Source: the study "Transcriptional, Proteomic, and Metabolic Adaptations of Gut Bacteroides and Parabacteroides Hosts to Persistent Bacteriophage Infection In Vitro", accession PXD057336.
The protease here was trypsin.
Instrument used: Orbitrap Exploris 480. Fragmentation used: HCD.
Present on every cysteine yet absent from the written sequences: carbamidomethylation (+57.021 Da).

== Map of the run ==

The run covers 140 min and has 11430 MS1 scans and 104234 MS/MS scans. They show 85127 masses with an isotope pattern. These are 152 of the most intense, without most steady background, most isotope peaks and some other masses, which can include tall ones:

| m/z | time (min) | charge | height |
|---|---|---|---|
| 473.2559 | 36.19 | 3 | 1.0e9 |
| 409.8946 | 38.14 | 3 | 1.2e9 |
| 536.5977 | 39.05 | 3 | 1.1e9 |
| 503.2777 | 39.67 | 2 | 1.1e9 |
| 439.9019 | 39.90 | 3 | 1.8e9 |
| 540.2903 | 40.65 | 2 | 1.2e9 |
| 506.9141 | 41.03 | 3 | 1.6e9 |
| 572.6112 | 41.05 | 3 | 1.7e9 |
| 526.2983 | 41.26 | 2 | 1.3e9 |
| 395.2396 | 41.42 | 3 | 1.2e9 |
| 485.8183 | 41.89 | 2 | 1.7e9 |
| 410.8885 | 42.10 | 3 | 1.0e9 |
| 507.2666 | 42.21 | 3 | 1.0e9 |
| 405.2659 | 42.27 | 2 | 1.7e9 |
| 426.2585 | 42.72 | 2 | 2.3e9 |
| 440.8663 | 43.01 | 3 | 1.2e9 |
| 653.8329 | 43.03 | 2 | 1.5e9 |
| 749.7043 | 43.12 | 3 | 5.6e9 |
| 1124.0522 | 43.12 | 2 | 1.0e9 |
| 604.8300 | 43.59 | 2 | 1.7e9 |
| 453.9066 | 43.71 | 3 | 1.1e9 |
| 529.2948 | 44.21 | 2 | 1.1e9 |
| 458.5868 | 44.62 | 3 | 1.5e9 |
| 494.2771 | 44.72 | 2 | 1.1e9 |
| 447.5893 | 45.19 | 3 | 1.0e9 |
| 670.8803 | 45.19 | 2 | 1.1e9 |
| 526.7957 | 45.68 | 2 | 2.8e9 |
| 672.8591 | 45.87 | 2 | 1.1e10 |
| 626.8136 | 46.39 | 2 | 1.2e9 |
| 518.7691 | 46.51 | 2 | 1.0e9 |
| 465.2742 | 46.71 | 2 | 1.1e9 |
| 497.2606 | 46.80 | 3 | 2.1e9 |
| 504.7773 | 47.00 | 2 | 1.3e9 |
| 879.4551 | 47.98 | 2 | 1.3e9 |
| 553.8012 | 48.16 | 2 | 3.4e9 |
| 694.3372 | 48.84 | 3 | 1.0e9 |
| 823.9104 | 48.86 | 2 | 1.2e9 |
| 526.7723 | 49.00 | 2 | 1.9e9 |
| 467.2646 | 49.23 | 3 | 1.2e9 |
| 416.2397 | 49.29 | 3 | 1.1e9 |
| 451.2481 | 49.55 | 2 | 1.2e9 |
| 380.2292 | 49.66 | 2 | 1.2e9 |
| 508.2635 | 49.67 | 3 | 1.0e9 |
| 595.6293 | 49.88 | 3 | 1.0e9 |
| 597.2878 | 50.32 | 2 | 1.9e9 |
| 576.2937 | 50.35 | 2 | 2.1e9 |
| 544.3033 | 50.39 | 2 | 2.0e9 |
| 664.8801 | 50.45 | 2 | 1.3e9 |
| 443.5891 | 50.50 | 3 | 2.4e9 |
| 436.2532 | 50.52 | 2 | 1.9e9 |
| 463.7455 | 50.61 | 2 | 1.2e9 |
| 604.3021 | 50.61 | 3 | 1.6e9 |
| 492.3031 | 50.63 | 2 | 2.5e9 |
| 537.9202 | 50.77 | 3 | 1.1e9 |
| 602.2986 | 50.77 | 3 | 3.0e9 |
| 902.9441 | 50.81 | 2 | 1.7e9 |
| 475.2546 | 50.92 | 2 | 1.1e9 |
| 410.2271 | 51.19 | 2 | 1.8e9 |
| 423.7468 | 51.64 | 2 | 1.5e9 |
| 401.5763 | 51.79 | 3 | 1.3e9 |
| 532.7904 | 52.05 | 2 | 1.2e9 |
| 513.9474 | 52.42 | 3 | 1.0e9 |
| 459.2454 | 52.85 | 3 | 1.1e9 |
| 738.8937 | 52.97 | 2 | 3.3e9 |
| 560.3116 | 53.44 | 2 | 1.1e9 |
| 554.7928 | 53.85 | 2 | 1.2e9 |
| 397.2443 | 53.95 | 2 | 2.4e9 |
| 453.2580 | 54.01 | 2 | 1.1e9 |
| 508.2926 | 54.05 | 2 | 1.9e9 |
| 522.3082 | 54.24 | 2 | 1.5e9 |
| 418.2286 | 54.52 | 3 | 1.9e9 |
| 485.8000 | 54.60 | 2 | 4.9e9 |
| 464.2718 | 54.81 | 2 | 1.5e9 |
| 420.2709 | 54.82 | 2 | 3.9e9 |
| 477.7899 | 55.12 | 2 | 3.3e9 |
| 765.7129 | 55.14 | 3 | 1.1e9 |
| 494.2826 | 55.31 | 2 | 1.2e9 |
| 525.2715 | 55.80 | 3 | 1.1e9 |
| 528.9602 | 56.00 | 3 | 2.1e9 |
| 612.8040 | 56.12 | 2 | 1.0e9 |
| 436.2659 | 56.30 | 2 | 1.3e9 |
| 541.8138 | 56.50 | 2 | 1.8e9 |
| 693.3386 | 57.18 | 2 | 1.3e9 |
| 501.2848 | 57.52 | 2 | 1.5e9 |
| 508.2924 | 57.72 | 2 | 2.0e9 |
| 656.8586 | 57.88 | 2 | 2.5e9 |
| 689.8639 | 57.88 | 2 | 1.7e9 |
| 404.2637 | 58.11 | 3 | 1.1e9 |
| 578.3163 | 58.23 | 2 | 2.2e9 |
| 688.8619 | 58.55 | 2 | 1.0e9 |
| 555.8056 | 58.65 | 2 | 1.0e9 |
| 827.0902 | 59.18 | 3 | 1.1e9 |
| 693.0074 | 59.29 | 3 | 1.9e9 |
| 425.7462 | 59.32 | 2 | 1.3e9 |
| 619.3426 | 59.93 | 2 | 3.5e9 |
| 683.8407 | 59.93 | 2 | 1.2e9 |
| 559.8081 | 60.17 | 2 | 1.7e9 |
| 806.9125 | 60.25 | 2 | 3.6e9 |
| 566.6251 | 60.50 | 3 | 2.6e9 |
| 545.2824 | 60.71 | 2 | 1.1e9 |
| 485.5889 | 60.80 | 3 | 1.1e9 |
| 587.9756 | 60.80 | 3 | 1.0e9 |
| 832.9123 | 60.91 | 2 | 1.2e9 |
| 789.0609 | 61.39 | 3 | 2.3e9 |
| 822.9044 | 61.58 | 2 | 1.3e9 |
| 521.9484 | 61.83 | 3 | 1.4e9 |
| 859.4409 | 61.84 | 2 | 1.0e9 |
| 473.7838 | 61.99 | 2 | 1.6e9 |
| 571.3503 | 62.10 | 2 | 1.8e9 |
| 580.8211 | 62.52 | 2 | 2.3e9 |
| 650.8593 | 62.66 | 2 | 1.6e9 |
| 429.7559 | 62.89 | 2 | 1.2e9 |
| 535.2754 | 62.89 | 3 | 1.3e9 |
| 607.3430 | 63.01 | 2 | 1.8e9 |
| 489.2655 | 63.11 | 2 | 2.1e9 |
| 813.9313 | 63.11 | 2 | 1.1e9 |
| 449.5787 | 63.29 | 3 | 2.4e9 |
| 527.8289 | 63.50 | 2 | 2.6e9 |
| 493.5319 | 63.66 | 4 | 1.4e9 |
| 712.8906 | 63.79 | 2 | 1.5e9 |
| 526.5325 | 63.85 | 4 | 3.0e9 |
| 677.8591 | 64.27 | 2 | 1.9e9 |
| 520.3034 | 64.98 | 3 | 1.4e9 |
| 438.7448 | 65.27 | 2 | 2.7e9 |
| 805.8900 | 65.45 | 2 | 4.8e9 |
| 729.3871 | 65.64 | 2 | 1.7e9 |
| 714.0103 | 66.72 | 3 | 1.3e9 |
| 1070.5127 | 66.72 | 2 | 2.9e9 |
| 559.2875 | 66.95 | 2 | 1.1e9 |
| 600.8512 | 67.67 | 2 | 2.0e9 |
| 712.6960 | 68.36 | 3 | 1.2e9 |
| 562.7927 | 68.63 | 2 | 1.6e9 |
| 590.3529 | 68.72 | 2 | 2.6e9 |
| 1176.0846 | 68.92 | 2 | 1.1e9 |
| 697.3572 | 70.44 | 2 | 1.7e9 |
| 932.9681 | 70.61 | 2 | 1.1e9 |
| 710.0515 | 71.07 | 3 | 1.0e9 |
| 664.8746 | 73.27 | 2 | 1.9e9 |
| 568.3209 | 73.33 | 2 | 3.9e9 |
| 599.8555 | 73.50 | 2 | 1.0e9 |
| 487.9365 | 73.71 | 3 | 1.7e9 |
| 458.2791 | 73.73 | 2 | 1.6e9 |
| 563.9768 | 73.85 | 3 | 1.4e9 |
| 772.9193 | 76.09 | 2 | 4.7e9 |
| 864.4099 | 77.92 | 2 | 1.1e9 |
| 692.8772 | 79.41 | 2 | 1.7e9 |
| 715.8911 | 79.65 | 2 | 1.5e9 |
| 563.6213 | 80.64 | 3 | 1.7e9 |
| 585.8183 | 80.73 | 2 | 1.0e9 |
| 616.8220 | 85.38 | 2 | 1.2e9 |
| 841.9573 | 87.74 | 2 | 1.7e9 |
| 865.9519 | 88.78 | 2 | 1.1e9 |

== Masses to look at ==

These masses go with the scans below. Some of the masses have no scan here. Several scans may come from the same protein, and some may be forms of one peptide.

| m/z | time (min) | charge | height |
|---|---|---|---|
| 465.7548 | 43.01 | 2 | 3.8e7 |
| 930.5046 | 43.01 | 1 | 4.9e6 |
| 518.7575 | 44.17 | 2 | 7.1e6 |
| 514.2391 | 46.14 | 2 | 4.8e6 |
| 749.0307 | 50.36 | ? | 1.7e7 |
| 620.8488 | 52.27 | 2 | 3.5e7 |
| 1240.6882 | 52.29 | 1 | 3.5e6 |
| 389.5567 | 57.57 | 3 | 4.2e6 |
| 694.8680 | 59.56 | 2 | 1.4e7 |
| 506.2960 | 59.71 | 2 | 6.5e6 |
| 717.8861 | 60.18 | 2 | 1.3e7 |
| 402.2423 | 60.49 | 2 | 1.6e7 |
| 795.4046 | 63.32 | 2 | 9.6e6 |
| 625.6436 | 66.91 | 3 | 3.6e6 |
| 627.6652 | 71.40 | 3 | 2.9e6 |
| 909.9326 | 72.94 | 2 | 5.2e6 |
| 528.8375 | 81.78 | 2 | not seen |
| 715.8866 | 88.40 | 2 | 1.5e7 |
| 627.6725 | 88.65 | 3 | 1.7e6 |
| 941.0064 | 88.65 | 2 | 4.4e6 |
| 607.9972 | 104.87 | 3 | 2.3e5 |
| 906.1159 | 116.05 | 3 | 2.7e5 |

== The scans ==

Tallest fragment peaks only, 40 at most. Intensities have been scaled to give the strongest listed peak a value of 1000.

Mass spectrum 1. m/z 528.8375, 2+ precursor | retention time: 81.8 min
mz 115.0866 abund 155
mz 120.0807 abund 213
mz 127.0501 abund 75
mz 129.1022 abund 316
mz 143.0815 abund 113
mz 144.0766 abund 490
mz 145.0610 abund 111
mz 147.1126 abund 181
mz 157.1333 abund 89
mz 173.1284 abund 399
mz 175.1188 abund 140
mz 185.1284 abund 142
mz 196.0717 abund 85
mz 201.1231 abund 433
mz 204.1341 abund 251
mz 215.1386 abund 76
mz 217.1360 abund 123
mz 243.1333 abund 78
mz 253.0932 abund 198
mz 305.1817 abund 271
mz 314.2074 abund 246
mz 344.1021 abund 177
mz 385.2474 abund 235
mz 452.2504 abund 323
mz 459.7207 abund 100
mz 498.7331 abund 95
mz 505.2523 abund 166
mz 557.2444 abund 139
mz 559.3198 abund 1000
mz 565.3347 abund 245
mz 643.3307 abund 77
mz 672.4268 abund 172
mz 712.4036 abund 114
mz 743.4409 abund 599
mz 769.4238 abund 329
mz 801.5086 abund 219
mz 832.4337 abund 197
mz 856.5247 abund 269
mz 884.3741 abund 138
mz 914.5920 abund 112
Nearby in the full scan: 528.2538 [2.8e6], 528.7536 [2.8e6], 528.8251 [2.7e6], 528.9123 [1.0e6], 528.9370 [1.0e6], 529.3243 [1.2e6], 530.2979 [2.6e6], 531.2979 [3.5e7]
Shortlist: {"AALESIVLLK": "high"}
Source protein: Beta-glucosidase (DWZ32_10695, A0AB37MAD2, Bacteroides intestinalis)
Labelled peaks: 129.10 y1-H2O, 801.51 y7, 147.11 y1, 115.09 a2, 143.08 b2, 914.59 y8

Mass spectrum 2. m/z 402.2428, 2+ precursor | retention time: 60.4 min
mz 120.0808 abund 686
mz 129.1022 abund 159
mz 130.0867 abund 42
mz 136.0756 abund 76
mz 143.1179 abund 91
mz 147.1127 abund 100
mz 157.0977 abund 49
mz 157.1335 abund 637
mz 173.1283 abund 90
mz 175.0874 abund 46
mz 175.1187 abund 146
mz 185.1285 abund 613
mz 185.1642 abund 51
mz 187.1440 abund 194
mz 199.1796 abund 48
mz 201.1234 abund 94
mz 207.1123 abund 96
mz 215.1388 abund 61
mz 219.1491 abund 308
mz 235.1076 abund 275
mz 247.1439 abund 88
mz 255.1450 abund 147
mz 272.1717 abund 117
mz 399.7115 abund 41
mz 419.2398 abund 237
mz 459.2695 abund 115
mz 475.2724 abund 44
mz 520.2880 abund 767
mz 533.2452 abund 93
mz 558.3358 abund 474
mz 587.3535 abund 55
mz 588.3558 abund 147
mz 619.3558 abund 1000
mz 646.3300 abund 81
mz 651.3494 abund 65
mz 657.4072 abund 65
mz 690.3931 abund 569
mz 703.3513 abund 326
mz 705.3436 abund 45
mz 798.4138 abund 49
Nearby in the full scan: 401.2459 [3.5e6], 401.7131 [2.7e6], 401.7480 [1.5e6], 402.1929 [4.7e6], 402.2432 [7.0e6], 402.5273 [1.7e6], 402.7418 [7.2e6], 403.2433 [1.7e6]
Shortlist: {"LAVTFPR": "very high"}
Source protein: Beta-glucosidase (DWZ32_10695, A0AB37MAD2, Bacteroides intestinalis)
Labelled peaks: 619.36 y5, 520.29 y4, 120.08 immonium F, 157.13 a2, 185.13 b2, 690.39 y6, 419.24 y3, 255.15 y2-NH3, 175.12 y1, 272.17 y2, 201.12 VT internal, 173.13 VT-CO internal

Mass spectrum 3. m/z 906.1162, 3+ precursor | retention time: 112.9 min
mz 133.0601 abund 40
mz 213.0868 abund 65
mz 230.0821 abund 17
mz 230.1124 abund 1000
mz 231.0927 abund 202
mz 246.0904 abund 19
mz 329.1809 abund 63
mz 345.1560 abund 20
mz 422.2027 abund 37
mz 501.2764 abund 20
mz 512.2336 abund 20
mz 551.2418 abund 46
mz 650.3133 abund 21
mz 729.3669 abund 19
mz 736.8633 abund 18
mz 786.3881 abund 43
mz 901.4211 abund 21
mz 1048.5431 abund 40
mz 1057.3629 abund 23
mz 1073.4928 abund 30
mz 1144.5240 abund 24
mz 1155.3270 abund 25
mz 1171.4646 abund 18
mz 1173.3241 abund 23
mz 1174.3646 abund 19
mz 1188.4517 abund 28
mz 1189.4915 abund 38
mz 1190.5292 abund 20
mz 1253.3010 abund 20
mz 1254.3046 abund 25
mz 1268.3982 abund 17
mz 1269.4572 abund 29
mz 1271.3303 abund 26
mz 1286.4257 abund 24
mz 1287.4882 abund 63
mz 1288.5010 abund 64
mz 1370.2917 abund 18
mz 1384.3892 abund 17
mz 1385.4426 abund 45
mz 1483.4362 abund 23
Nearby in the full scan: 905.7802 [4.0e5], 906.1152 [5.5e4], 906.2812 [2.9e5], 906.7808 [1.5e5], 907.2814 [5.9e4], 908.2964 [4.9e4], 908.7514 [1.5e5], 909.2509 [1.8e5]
Shortlist: not identified

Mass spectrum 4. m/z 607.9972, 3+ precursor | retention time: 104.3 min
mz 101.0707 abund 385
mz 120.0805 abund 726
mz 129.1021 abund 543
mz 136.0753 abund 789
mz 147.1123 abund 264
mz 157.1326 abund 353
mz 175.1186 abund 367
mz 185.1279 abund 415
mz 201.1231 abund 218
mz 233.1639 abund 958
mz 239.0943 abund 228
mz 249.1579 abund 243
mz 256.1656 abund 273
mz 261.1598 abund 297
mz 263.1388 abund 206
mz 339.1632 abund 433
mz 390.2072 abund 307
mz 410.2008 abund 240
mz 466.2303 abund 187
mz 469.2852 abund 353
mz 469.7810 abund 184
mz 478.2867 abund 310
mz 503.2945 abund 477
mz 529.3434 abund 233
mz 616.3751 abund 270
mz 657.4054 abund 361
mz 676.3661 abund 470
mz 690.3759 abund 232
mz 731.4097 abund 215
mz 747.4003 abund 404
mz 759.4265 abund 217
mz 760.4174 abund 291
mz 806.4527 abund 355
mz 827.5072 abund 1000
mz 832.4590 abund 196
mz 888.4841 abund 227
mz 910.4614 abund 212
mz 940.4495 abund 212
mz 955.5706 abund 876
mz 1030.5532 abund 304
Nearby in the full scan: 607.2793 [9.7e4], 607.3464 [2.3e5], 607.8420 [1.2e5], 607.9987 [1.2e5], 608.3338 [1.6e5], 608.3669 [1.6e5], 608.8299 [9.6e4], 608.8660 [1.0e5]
Shortlist: not identified

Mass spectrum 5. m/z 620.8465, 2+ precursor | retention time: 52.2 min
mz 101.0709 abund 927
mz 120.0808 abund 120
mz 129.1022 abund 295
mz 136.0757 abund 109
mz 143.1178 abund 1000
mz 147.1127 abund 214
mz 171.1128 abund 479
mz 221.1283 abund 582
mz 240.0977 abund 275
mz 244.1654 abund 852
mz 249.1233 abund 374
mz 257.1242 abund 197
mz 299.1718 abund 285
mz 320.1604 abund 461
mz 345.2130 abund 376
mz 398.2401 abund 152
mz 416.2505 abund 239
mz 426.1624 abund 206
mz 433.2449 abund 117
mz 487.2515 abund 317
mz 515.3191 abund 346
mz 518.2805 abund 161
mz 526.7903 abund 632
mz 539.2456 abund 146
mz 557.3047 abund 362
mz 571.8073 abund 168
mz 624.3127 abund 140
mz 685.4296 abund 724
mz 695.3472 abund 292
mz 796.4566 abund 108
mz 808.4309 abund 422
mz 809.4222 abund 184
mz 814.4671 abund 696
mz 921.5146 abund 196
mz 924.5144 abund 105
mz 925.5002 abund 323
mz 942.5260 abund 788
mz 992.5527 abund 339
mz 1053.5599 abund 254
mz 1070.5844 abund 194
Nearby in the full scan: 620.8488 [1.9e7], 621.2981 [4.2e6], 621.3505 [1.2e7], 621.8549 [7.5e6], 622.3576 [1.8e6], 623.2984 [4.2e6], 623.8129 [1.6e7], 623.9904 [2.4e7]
Shortlist: {"GLQQEGLVATPK": "very high"}
Source protein: Beta-glucosidase (DWZ32_10695, A0AB37MAD2, Bacteroides intestinalis)
Labelled peaks: 143.12 a2, 101.07 immonium Q, 244.17 y2, 942.53 y9, 685.43 y7, 814.47 y8, 526.79 y10-H2O^2+, 171.11 b2, 345.21 y3, 515.32 y5, 925.50 y9-NH3, 129.10 y1-H2O, 299.17 b3, 1053.56 y10-NH3, 416.25 y4, 147.11 y1, 257.12 QQ internal, 1070.58 y10, 398.24 y4-H2O, 539.25 b5-NH3, 796.46 y8-H2O, 924.51 y9-H2O
Likely also present: TFAIIAHPDAGK [z=2] - 249.12 b2, 320.16 b3, 433.24 b4, 487.25 y5, 624.31 y6, 695.35 y7, 808.43 y8, 921.51 y9, 992.55 y10

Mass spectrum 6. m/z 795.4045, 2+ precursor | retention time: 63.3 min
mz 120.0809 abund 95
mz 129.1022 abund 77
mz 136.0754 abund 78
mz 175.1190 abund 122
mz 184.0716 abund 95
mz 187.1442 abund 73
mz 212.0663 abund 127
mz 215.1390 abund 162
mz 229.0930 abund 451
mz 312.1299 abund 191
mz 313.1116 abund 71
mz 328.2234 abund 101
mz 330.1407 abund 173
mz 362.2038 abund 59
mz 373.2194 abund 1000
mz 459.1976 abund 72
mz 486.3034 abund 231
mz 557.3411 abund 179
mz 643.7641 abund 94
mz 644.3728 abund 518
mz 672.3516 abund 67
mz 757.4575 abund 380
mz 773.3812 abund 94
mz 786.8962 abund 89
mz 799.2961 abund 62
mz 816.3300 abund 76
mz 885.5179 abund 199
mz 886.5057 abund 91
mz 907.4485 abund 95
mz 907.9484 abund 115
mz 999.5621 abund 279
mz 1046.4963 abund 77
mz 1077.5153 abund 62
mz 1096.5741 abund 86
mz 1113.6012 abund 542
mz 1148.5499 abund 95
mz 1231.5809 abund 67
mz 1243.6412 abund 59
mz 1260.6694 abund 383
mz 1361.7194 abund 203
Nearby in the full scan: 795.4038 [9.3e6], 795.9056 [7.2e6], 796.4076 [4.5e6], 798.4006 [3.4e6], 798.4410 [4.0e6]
Shortlist: {"NNTFNNQLSALPTR": "very high"}
Source protein: Tyrosine-protein kinase G-rich domain-containing protein (DWX27_05100, A0AAQ0RUC2, Bacteroides intestinalis)
Labelled peaks: 373.22 y3, 1113.60 y10, 644.37 y6, 229.09 b2, 1260.67 y11, 757.46 y7, 999.56 y9, 486.30 y4, 1361.72 y12, 885.52 y8, 312.13 b3-H2O, 557.34 y5, 330.14 b3, 212.07 b2-NH3, 175.12 y1, 120.08 immonium F, 786.90 parent-NH3^2+, 1096.57 y10-NH3, 816.33 b7-NH3, 459.20 b4-H2O, 313.11 b3-NH3, 672.35 y12-H2O^2+, 1243.64 y11-NH3
Likely also present: DGGEGQCLTFYTNK [z=2] - 362.20 y3, 773.38 y6, 1046.50 y8, 1231.58 y10

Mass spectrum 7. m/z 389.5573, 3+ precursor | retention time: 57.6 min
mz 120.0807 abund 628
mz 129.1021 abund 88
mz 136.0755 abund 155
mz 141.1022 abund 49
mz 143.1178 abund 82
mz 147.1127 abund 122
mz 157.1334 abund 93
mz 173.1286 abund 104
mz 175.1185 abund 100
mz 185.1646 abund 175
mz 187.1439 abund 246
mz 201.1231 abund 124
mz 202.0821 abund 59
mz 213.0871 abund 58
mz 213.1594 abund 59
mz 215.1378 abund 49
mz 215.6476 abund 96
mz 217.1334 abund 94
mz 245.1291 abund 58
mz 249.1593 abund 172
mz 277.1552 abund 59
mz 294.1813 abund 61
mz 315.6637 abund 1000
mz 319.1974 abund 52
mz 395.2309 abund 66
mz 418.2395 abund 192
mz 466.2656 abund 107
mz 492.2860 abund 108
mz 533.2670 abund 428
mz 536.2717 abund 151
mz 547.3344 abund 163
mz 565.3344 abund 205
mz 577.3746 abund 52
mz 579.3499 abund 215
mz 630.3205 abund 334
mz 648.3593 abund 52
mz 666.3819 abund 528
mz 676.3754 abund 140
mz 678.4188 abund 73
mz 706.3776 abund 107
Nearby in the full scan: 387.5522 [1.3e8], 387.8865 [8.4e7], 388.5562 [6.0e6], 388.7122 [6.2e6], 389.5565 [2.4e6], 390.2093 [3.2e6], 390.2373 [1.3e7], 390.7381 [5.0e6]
Shortlist: {"TLYIEPFRK": "high"}
Source protein: Beta-glucosidase (DWZ32_10695, A0AB37MAD2, Bacteroides intestinalis)
Labelled peaks: 120.08 immonium F, 187.14 a2, 547.33 y4, 136.08 immonium Y, 676.38 y5, 147.11 y1, 217.13 y3-NH3^2+, 129.10 y1-H2O, 395.23 y6^2+, 215.14 b2

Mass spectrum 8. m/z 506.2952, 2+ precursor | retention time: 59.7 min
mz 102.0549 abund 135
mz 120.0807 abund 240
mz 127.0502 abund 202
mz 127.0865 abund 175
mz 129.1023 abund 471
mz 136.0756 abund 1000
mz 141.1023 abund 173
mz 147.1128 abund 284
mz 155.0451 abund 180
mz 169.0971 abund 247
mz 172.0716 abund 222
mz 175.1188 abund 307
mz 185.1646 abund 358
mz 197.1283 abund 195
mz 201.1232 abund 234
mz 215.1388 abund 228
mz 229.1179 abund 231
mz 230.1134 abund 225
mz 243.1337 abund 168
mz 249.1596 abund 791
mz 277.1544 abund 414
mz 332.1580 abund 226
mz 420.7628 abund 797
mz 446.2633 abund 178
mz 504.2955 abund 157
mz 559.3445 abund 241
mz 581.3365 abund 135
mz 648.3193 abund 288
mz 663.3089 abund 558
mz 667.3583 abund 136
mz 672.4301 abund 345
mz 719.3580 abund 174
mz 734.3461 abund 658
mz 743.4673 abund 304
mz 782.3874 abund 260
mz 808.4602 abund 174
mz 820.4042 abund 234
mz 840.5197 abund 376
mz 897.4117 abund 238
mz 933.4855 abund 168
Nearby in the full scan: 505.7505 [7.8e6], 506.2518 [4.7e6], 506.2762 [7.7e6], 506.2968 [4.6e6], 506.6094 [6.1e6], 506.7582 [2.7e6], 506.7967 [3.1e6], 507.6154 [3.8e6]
Shortlist: {"GNPALILADK": "high"}
Source protein: Tyrosine-protein kinase G-rich domain-containing protein (DWX27_05100, A0AAQ0RUC2, Bacteroides intestinalis)
Labelled peaks: 420.76 y8^2+, 129.10 y1-H2O, 840.52 y8, 672.43 y6, 743.47 y7, 147.11 y1, 559.34 y5, 172.07 b2, 155.05 b2-NH3, 446.26 y4
Likely also present: IVELELTADEKEK [z=3] - 648.32 y5, 719.36 y6, 820.40 y7, 933.49 y8

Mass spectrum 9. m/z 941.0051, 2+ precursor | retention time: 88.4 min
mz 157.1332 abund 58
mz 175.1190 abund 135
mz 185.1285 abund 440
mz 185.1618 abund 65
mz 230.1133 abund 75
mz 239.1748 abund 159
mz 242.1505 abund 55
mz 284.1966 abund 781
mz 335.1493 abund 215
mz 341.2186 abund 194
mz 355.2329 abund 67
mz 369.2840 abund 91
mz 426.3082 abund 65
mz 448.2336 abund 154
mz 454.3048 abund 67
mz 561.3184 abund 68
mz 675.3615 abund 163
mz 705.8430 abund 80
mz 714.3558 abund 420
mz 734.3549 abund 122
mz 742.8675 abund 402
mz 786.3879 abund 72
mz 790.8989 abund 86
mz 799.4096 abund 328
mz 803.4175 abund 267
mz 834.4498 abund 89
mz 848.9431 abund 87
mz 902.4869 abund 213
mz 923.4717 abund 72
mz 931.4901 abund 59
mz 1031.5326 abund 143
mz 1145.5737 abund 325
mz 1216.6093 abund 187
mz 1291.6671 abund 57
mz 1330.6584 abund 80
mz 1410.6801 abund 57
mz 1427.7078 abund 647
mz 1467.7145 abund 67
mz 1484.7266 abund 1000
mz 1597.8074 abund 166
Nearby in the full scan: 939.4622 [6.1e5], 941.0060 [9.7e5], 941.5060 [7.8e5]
Shortlist: {"IAVIGPNANEVQNLICR": "very high"}
Source protein: Beta-glucosidase (DWZ32_10695, A0AB37MAD2, Bacteroides intestinalis)
Labelled peaks: 1484.73 y13, 284.20 b3, 1427.71 y12, 185.13 b2, 714.36 y12^2+, 742.87 y13^2+, 799.41 y14^2+, 1145.57 y9, 803.42 y6, 335.15 y2, 902.49 y7, 341.22 NLI internal, 1216.61 y10, 1597.81 y14, 675.36 y5, 448.23 y3, 1031.53 y8, 175.12 y1, 734.35 y13-NH3^2+, 848.94 y15^2+, 790.90 y14-NH3^2+, 1330.66 y11, 705.84 y12-NH3^2+, 786.39 y6-NH3, 561.32 y4, 454.30 b5, 426.31 a5, 157.13 a2, 1410.68 y12-NH3

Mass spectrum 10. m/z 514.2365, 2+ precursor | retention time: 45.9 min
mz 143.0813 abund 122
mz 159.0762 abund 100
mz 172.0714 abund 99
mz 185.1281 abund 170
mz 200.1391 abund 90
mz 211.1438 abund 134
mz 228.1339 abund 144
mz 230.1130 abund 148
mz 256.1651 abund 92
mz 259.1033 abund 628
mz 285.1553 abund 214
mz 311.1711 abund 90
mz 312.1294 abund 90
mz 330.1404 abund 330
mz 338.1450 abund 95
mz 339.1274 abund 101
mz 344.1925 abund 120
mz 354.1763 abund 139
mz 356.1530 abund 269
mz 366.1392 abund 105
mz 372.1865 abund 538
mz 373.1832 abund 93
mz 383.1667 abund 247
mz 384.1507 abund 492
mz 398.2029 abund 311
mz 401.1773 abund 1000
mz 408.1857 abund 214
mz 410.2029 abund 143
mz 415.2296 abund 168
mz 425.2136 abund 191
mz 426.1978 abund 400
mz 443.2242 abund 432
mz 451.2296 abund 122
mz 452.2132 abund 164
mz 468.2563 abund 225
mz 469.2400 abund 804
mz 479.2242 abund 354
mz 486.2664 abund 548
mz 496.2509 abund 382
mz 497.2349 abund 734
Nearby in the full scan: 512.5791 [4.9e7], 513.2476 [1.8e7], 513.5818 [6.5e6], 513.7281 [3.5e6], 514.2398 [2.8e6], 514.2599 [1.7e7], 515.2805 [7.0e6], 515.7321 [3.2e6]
Shortlist: not identified

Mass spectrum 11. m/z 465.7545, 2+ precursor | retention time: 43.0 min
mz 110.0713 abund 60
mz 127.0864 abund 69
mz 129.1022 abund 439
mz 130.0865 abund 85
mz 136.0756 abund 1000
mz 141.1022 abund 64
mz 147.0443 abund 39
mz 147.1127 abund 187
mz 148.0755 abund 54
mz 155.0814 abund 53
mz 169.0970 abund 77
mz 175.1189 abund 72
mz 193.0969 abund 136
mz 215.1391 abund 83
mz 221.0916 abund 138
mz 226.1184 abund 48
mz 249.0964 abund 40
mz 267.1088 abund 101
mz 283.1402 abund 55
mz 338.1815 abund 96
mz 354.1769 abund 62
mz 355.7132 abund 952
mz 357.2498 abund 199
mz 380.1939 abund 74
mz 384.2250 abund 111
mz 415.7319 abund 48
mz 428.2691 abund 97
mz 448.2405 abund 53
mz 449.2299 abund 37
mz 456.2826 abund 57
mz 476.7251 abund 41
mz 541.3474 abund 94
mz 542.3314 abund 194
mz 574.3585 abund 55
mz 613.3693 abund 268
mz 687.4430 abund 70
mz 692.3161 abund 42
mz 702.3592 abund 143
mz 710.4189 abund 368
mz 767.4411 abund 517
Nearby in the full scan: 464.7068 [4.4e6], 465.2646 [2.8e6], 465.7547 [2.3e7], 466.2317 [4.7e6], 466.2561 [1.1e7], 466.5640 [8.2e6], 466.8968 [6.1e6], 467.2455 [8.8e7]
Shortlist: {"YGPANAPIK": "very high"}
Source protein: Beta-glucosidase (DWZ32_10695, A0AB37MAD2, Bacteroides intestinalis)
Labelled peaks: 136.08 immonium Y, 355.71 y7^2+, 767.44 y8, 129.10 y1-H2O, 710.42 y7, 613.37 y6, 357.25 y3, 542.33 y5, 147.11 y1, 221.09 b2, 193.10 a2, 384.23 y8^2+, 130.09 y1-NH3, 169.10 PA internal, 127.09 GP-CO internal, 141.10 PA-CO internal, 354.18 PANA internal, 283.14 PAN internal, 155.08 GP internal, 226.12 GPA internal

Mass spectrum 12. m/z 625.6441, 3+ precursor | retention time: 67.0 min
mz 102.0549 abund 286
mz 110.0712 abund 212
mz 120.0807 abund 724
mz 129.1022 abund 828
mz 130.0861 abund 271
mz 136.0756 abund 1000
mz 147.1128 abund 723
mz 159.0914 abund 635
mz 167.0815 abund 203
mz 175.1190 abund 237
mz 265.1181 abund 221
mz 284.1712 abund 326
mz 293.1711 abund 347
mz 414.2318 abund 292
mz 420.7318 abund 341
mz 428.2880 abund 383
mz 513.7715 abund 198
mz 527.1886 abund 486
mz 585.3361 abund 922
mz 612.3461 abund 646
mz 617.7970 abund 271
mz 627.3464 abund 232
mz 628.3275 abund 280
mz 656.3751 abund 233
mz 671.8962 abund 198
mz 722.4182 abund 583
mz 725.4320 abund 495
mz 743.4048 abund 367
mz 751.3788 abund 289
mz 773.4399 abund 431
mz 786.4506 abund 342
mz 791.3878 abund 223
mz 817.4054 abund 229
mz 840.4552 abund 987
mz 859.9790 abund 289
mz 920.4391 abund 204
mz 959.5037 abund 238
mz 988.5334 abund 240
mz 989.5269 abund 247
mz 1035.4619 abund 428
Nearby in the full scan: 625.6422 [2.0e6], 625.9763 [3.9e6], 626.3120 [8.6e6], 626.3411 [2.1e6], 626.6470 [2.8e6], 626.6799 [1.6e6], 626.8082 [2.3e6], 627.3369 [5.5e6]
Shortlist: {"N(deam)GVKDIYEDPSAPIEAR": "high"}
Source protein: Beta-glucosidase (DWZ32_10695, A0AB37MAD2, Bacteroides intestinalis)
Labelled peaks: 136.08 immonium Y, 840.46 y8, 585.34 y5, 1035.46 b9, 743.40 y7, 293.17 y5^2+, 420.73 y8^2+, 102.05 immonium E, 628.33 b6, 175.12 y1, 656.38 y6, 791.39 b7, 920.44 b8

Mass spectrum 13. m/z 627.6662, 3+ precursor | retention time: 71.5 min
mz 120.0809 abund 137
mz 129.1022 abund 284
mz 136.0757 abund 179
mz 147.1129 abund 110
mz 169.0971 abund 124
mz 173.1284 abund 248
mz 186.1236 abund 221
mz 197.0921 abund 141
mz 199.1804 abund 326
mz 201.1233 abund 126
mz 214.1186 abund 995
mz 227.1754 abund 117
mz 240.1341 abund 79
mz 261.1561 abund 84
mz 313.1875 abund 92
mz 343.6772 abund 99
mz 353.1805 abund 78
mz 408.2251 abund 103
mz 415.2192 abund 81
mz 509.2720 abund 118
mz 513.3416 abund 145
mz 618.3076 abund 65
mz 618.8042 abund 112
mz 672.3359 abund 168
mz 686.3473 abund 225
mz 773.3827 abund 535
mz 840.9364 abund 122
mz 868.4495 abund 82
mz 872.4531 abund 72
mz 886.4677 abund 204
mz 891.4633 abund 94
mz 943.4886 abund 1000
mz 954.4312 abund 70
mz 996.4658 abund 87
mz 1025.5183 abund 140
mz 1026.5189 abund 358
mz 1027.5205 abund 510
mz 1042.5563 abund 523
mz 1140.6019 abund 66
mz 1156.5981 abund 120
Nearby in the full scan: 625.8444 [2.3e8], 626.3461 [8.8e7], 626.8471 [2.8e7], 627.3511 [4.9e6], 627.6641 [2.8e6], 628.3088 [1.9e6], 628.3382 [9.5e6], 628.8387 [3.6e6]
Shortlist: {"TVYQGIKEYLPDAEVR": "low"}
Source protein: Beta-glucosidase (DWZ32_10695, A0AB37MAD2, Bacteroides intestinalis), if the peptide is right
Labelled peaks: 173.13 a2, 686.35 y6, 136.08 immonium Y, 201.12 b2, 840.94 y14^2+, 343.68 y6^2+
Likely also present: VNVGLTYTFGGK [z=2] - 147.11 y1, 214.12 b2, 261.16 y3, 313.19 b3, 408.23 y4, 509.27 y5, 672.34 y6, 773.38 y7, 886.47 y8, 943.49 y9, 1042.56 y10, 1156.60 y11

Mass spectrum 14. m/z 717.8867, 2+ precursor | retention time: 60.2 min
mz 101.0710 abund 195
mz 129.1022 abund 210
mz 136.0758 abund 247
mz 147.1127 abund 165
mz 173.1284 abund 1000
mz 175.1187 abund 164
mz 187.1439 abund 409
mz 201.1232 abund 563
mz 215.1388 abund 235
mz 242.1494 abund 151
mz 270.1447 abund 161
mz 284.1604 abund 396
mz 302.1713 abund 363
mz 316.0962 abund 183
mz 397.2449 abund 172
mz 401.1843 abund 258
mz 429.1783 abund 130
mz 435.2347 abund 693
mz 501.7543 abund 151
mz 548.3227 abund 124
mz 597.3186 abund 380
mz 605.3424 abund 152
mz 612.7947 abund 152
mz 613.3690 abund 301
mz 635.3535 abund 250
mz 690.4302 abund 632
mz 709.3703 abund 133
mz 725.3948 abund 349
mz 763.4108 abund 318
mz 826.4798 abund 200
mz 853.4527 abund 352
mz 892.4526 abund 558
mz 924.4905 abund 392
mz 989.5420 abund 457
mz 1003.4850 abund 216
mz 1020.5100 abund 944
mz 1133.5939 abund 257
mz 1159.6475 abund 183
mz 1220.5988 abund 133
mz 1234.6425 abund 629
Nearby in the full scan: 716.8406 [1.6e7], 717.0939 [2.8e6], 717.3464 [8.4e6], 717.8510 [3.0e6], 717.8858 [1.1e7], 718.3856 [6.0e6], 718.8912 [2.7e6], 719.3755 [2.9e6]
Shortlist: {"TVTIQEQSLPYR": "very high"}
Source protein: Tyrosine-protein kinase G-rich domain-containing protein (DWX27_05100, A0AAQ0RUC2, Bacteroides intestinalis)
Labelled peaks: 173.13 a2, 1020.51 y8, 435.23 y3, 1234.64 y10, 201.12 b2, 892.45 y7, 187.14 TI-CO internal, 284.16 b3-H2O, 302.17 b3, 763.41 y6, 1133.59 y9, 635.35 y5, 136.08 immonium Y, 215.14 TI internal, 1003.49 y8-NH3, 101.07 immonium Q, 397.24 b4-H2O, 175.12 y1, 242.15 IQ internal, 501.75 y8-H2O^2+, 709.37 parent-NH3^2+, 548.32 y4

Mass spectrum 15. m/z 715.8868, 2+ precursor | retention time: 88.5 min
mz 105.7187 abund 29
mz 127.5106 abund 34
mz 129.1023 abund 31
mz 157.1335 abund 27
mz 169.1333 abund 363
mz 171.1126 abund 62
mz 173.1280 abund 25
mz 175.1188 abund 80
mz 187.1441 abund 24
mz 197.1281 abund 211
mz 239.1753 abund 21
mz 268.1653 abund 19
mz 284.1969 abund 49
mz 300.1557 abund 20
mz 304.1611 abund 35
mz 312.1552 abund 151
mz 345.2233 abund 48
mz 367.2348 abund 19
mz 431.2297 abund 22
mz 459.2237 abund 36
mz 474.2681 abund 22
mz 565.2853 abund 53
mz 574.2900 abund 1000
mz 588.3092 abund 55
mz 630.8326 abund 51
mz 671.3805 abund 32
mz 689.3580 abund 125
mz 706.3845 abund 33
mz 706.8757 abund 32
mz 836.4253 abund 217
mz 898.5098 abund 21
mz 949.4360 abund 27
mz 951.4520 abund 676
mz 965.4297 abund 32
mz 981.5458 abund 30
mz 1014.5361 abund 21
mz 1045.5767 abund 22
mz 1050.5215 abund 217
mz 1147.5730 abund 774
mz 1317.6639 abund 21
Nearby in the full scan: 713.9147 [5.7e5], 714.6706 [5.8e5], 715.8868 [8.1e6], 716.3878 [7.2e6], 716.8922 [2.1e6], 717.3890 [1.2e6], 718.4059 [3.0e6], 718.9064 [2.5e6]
Shortlist: {"LGIPVDFTNEGIR": "very high"}
Source protein: Beta-glucosidase (DWZ32_10695, A0AB37MAD2, Bacteroides intestinalis)
Labelled peaks: 574.29 y10^2+, 1147.57 y10, 951.45 y8, 169.13 PV-CO internal, 836.43 y7, 1050.52 y9, 197.13 PV internal, 312.16 PVD internal, 689.36 y6, 175.12 y1, 171.11 b2, 588.31 y5, 565.29 y10-H2O^2+, 630.83 y11^2+, 284.20 b3, 345.22 y3, 459.22 PVDF internal, 706.88 parent-H2O^2+, 474.27 y4, 300.16 EGI internal, 367.23 GIPV internal, 268.17 GIP internal

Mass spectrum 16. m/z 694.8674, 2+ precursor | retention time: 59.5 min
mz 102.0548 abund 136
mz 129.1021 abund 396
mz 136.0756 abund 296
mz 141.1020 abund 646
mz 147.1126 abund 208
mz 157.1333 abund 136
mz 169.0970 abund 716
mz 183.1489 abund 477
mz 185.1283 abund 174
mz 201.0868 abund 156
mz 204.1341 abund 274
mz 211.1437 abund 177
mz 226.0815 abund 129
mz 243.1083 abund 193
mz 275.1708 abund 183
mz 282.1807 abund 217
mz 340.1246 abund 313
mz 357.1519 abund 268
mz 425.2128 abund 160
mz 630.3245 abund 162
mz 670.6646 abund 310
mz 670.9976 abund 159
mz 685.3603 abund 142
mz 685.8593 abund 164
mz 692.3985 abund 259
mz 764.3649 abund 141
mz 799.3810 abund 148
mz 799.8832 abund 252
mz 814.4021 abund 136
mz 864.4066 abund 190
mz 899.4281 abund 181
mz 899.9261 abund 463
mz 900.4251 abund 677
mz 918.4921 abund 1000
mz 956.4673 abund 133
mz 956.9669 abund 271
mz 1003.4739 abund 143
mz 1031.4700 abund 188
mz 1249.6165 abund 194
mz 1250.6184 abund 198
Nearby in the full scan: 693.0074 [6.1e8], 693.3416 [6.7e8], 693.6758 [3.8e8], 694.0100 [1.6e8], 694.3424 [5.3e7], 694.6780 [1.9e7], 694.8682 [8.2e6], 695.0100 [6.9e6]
Shortlist: {"QNNIPEPTLYAK with an M+1 precursor": "very high"}
Source protein: Tyrosine-protein kinase G-rich domain-containing protein (DWX27_05100, A0AAQ0RUC2, Bacteroides intestinalis)
Labelled peaks: 918.49 y8, 129.10 y1-H2O, 340.12 b3-NH3, 136.08 immonium Y, 357.15 b3, 692.40 y6, 147.11 y1, 243.11 b2, 685.86 parent-H2O^2+ isotope, 685.36 parent-H2O^2+, 102.05 immonium E, 226.08 b2-NH3

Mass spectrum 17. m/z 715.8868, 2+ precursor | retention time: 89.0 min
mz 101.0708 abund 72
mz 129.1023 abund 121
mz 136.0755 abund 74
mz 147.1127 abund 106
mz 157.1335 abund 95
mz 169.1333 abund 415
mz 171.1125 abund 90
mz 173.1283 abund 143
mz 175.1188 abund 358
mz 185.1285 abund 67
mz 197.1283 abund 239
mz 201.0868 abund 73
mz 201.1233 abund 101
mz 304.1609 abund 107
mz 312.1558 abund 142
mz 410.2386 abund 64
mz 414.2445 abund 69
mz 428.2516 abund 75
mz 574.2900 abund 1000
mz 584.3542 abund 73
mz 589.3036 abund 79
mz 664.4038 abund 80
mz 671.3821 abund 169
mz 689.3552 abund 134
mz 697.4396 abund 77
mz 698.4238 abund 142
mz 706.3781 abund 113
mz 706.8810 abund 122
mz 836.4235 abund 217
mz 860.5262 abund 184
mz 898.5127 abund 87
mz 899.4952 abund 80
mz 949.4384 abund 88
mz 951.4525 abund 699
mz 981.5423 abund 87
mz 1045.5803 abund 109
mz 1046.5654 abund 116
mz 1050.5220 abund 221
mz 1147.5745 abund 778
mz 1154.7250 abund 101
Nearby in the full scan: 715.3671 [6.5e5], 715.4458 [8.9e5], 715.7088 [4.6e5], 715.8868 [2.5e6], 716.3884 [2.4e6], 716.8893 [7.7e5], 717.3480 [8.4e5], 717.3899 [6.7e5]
Same precursor as scan 15 and at about the same time. Recurring here: that scan's b2, y1, y6, y7, y8, y9, y10 and y10^2+.
Shortlist: {"LGIPVDFTNEGIR": "very high"}
Source protein: Beta-glucosidase (DWZ32_10695, A0AB37MAD2, Bacteroides intestinalis)
Labelled peaks: 574.29 y10^2+, 1147.57 y10, 951.45 y8, 169.13 PV-CO internal, 175.12 y1, 197.13 PV internal, 1050.52 y9, 836.42 y7, 312.16 PVD internal, 689.36 y6, 706.88 parent-H2O^2+, 171.11 b2

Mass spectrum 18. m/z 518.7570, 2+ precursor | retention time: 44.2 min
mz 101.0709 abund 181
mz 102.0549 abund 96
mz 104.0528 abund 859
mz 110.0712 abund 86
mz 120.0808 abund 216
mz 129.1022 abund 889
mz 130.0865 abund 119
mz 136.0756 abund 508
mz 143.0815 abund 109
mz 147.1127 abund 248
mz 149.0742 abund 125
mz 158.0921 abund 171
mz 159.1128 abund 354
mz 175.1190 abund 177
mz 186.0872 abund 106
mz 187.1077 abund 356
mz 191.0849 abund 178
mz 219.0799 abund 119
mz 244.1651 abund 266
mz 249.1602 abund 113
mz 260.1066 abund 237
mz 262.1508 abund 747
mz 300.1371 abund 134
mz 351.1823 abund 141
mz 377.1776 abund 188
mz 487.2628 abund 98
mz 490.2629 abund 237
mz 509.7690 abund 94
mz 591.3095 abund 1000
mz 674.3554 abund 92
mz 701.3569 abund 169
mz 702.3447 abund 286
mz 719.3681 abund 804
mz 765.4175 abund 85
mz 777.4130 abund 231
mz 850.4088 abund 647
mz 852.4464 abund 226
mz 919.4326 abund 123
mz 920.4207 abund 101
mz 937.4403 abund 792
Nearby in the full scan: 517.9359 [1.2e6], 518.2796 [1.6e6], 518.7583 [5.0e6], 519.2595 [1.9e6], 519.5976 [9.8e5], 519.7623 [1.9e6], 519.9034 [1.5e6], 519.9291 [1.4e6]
Shortlist: {"VSMQTIDSR": "very high"}
Source protein: Beta-glucosidase (DWZ32_10695, A0AB37MAD2, Bacteroides intestinalis)
Labelled peaks: 591.31 y5, 104.05 immonium M, 719.37 y6, 937.44 y8, 262.15 y2, 850.41 y7, 187.11 b2, 159.11 a2, 702.34 y6-NH3, 260.11 MQ internal, 490.26 y4, 377.18 y3, 101.07 immonium Q, 191.08 SM-CO internal, 175.12 y1, 158.09 y1-NH3, 701.36 y6-H2O, 351.18 y6-H2O^2+, 300.14 b3-H2O, 919.43 y8-H2O, 219.08 SM internal, 920.42 y8-NH3

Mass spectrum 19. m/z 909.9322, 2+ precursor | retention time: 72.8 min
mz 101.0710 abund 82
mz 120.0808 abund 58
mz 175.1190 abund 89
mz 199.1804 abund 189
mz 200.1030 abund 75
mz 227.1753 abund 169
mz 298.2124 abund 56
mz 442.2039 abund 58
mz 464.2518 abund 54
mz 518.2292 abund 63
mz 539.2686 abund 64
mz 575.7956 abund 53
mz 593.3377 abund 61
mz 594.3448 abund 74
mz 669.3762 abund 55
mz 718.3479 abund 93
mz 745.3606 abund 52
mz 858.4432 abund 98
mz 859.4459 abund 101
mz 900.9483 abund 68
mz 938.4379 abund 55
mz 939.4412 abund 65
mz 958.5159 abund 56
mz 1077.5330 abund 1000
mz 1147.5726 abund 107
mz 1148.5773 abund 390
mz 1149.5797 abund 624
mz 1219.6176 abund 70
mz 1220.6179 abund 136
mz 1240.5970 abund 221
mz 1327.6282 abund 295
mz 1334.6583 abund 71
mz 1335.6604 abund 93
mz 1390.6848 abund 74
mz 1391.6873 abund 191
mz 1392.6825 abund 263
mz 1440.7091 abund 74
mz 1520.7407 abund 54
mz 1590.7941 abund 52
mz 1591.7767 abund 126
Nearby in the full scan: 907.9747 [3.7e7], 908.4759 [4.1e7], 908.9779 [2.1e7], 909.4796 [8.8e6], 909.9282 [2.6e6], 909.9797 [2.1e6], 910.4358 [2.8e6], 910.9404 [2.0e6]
Shortlist: {"FGSSLSYPYVNSVENR": "high"}
Source protein: Beta-glucosidase (DWZ32_10695, A0AB37MAD2, Bacteroides intestinalis)
Labelled peaks: 1077.53 y9, 1327.63 y11, 1240.60 y10, 718.35 y6, 175.12 y1, 1440.71 y12, 539.27 y9^2+, 120.08 immonium F

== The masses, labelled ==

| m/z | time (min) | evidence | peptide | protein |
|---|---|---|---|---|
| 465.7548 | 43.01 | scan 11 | YGPANAPIK | Beta-glucosidase (A0AB37MAD2) |
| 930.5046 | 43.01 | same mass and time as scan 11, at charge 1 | YGPANAPIK | Beta-glucosidase (A0AB37MAD2) |
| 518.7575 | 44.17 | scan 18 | VSMQTIDSR | Beta-glucosidase (A0AB37MAD2) |
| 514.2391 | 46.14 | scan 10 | unlabelled | - |
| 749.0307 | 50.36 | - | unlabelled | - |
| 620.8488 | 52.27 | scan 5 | GLQQEGLVATPK | Beta-glucosidase (A0AB37MAD2) |
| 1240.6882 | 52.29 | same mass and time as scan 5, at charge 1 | GLQQEGLVATPK | Beta-glucosidase (A0AB37MAD2) |
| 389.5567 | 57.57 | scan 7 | TLYIEPFRK | Beta-glucosidase (A0AB37MAD2) |
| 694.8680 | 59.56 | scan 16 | QNNIPEPTLYAK with an M+1 precursor | Tyrosine-protein kinase G-rich domain-containing protein (A0AAQ0RUC2) |
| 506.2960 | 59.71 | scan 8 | GNPALILADK | Tyrosine-protein kinase G-rich domain-containing protein (A0AAQ0RUC2) |
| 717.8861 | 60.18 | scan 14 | TVTIQEQSLPYR | Tyrosine-protein kinase G-rich domain-containing protein (A0AAQ0RUC2) |
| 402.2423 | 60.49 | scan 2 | LAVTFPR | Beta-glucosidase (A0AB37MAD2) |
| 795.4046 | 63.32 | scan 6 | NNTFNNQLSALPTR | Tyrosine-protein kinase G-rich domain-containing protein (A0AAQ0RUC2) |
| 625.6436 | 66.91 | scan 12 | N(deam)GVKDIYEDPSAPIEAR | Beta-glucosidase (A0AB37MAD2) |
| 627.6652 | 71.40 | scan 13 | TVYQGIKEYLPDAEVR (uncertain) | Beta-glucosidase (A0AB37MAD2), if the peptide is right |
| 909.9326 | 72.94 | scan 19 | FGSSLSYPYVNSVENR | Beta-glucosidase (A0AB37MAD2) |
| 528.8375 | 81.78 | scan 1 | AALESIVLLK | Beta-glucosidase (A0AB37MAD2) |
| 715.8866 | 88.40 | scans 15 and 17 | LGIPVDFTNEGIR | Beta-glucosidase (A0AB37MAD2) |
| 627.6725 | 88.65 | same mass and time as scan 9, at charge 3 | IAVIGPNANEVQNLICR | Beta-glucosidase (A0AB37MAD2) |
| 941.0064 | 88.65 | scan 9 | IAVIGPNANEVQNLICR | Beta-glucosidase (A0AB37MAD2) |
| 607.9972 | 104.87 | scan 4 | unlabelled | - |
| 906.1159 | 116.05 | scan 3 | unlabelled | - |

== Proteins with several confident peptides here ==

- Scans 1, 2, 5, 7, 9, 11, 12, 15, 17, 18 and 19: 10 peptides of Beta-glucosidase (DWZ32_10695, A0AB37MAD2, Bacteroides intestinalis). These scans cover residues 36-52, 110-125, 138-150, 231-242, 271-279, 379-387, 428-437, 452-477 and 626-632 of its 786 residues. Scan 13 may belong here too.
- Scans 6, 8, 14 and 16: 4 peptides of Tyrosine-protein kinase G-rich domain-containing protein (DWX27_05100, A0AAQ0RUC2, Bacteroides intestinalis). These scans cover residues 167-178, 298-309, 380-389 and 420-433 of its 518 residues.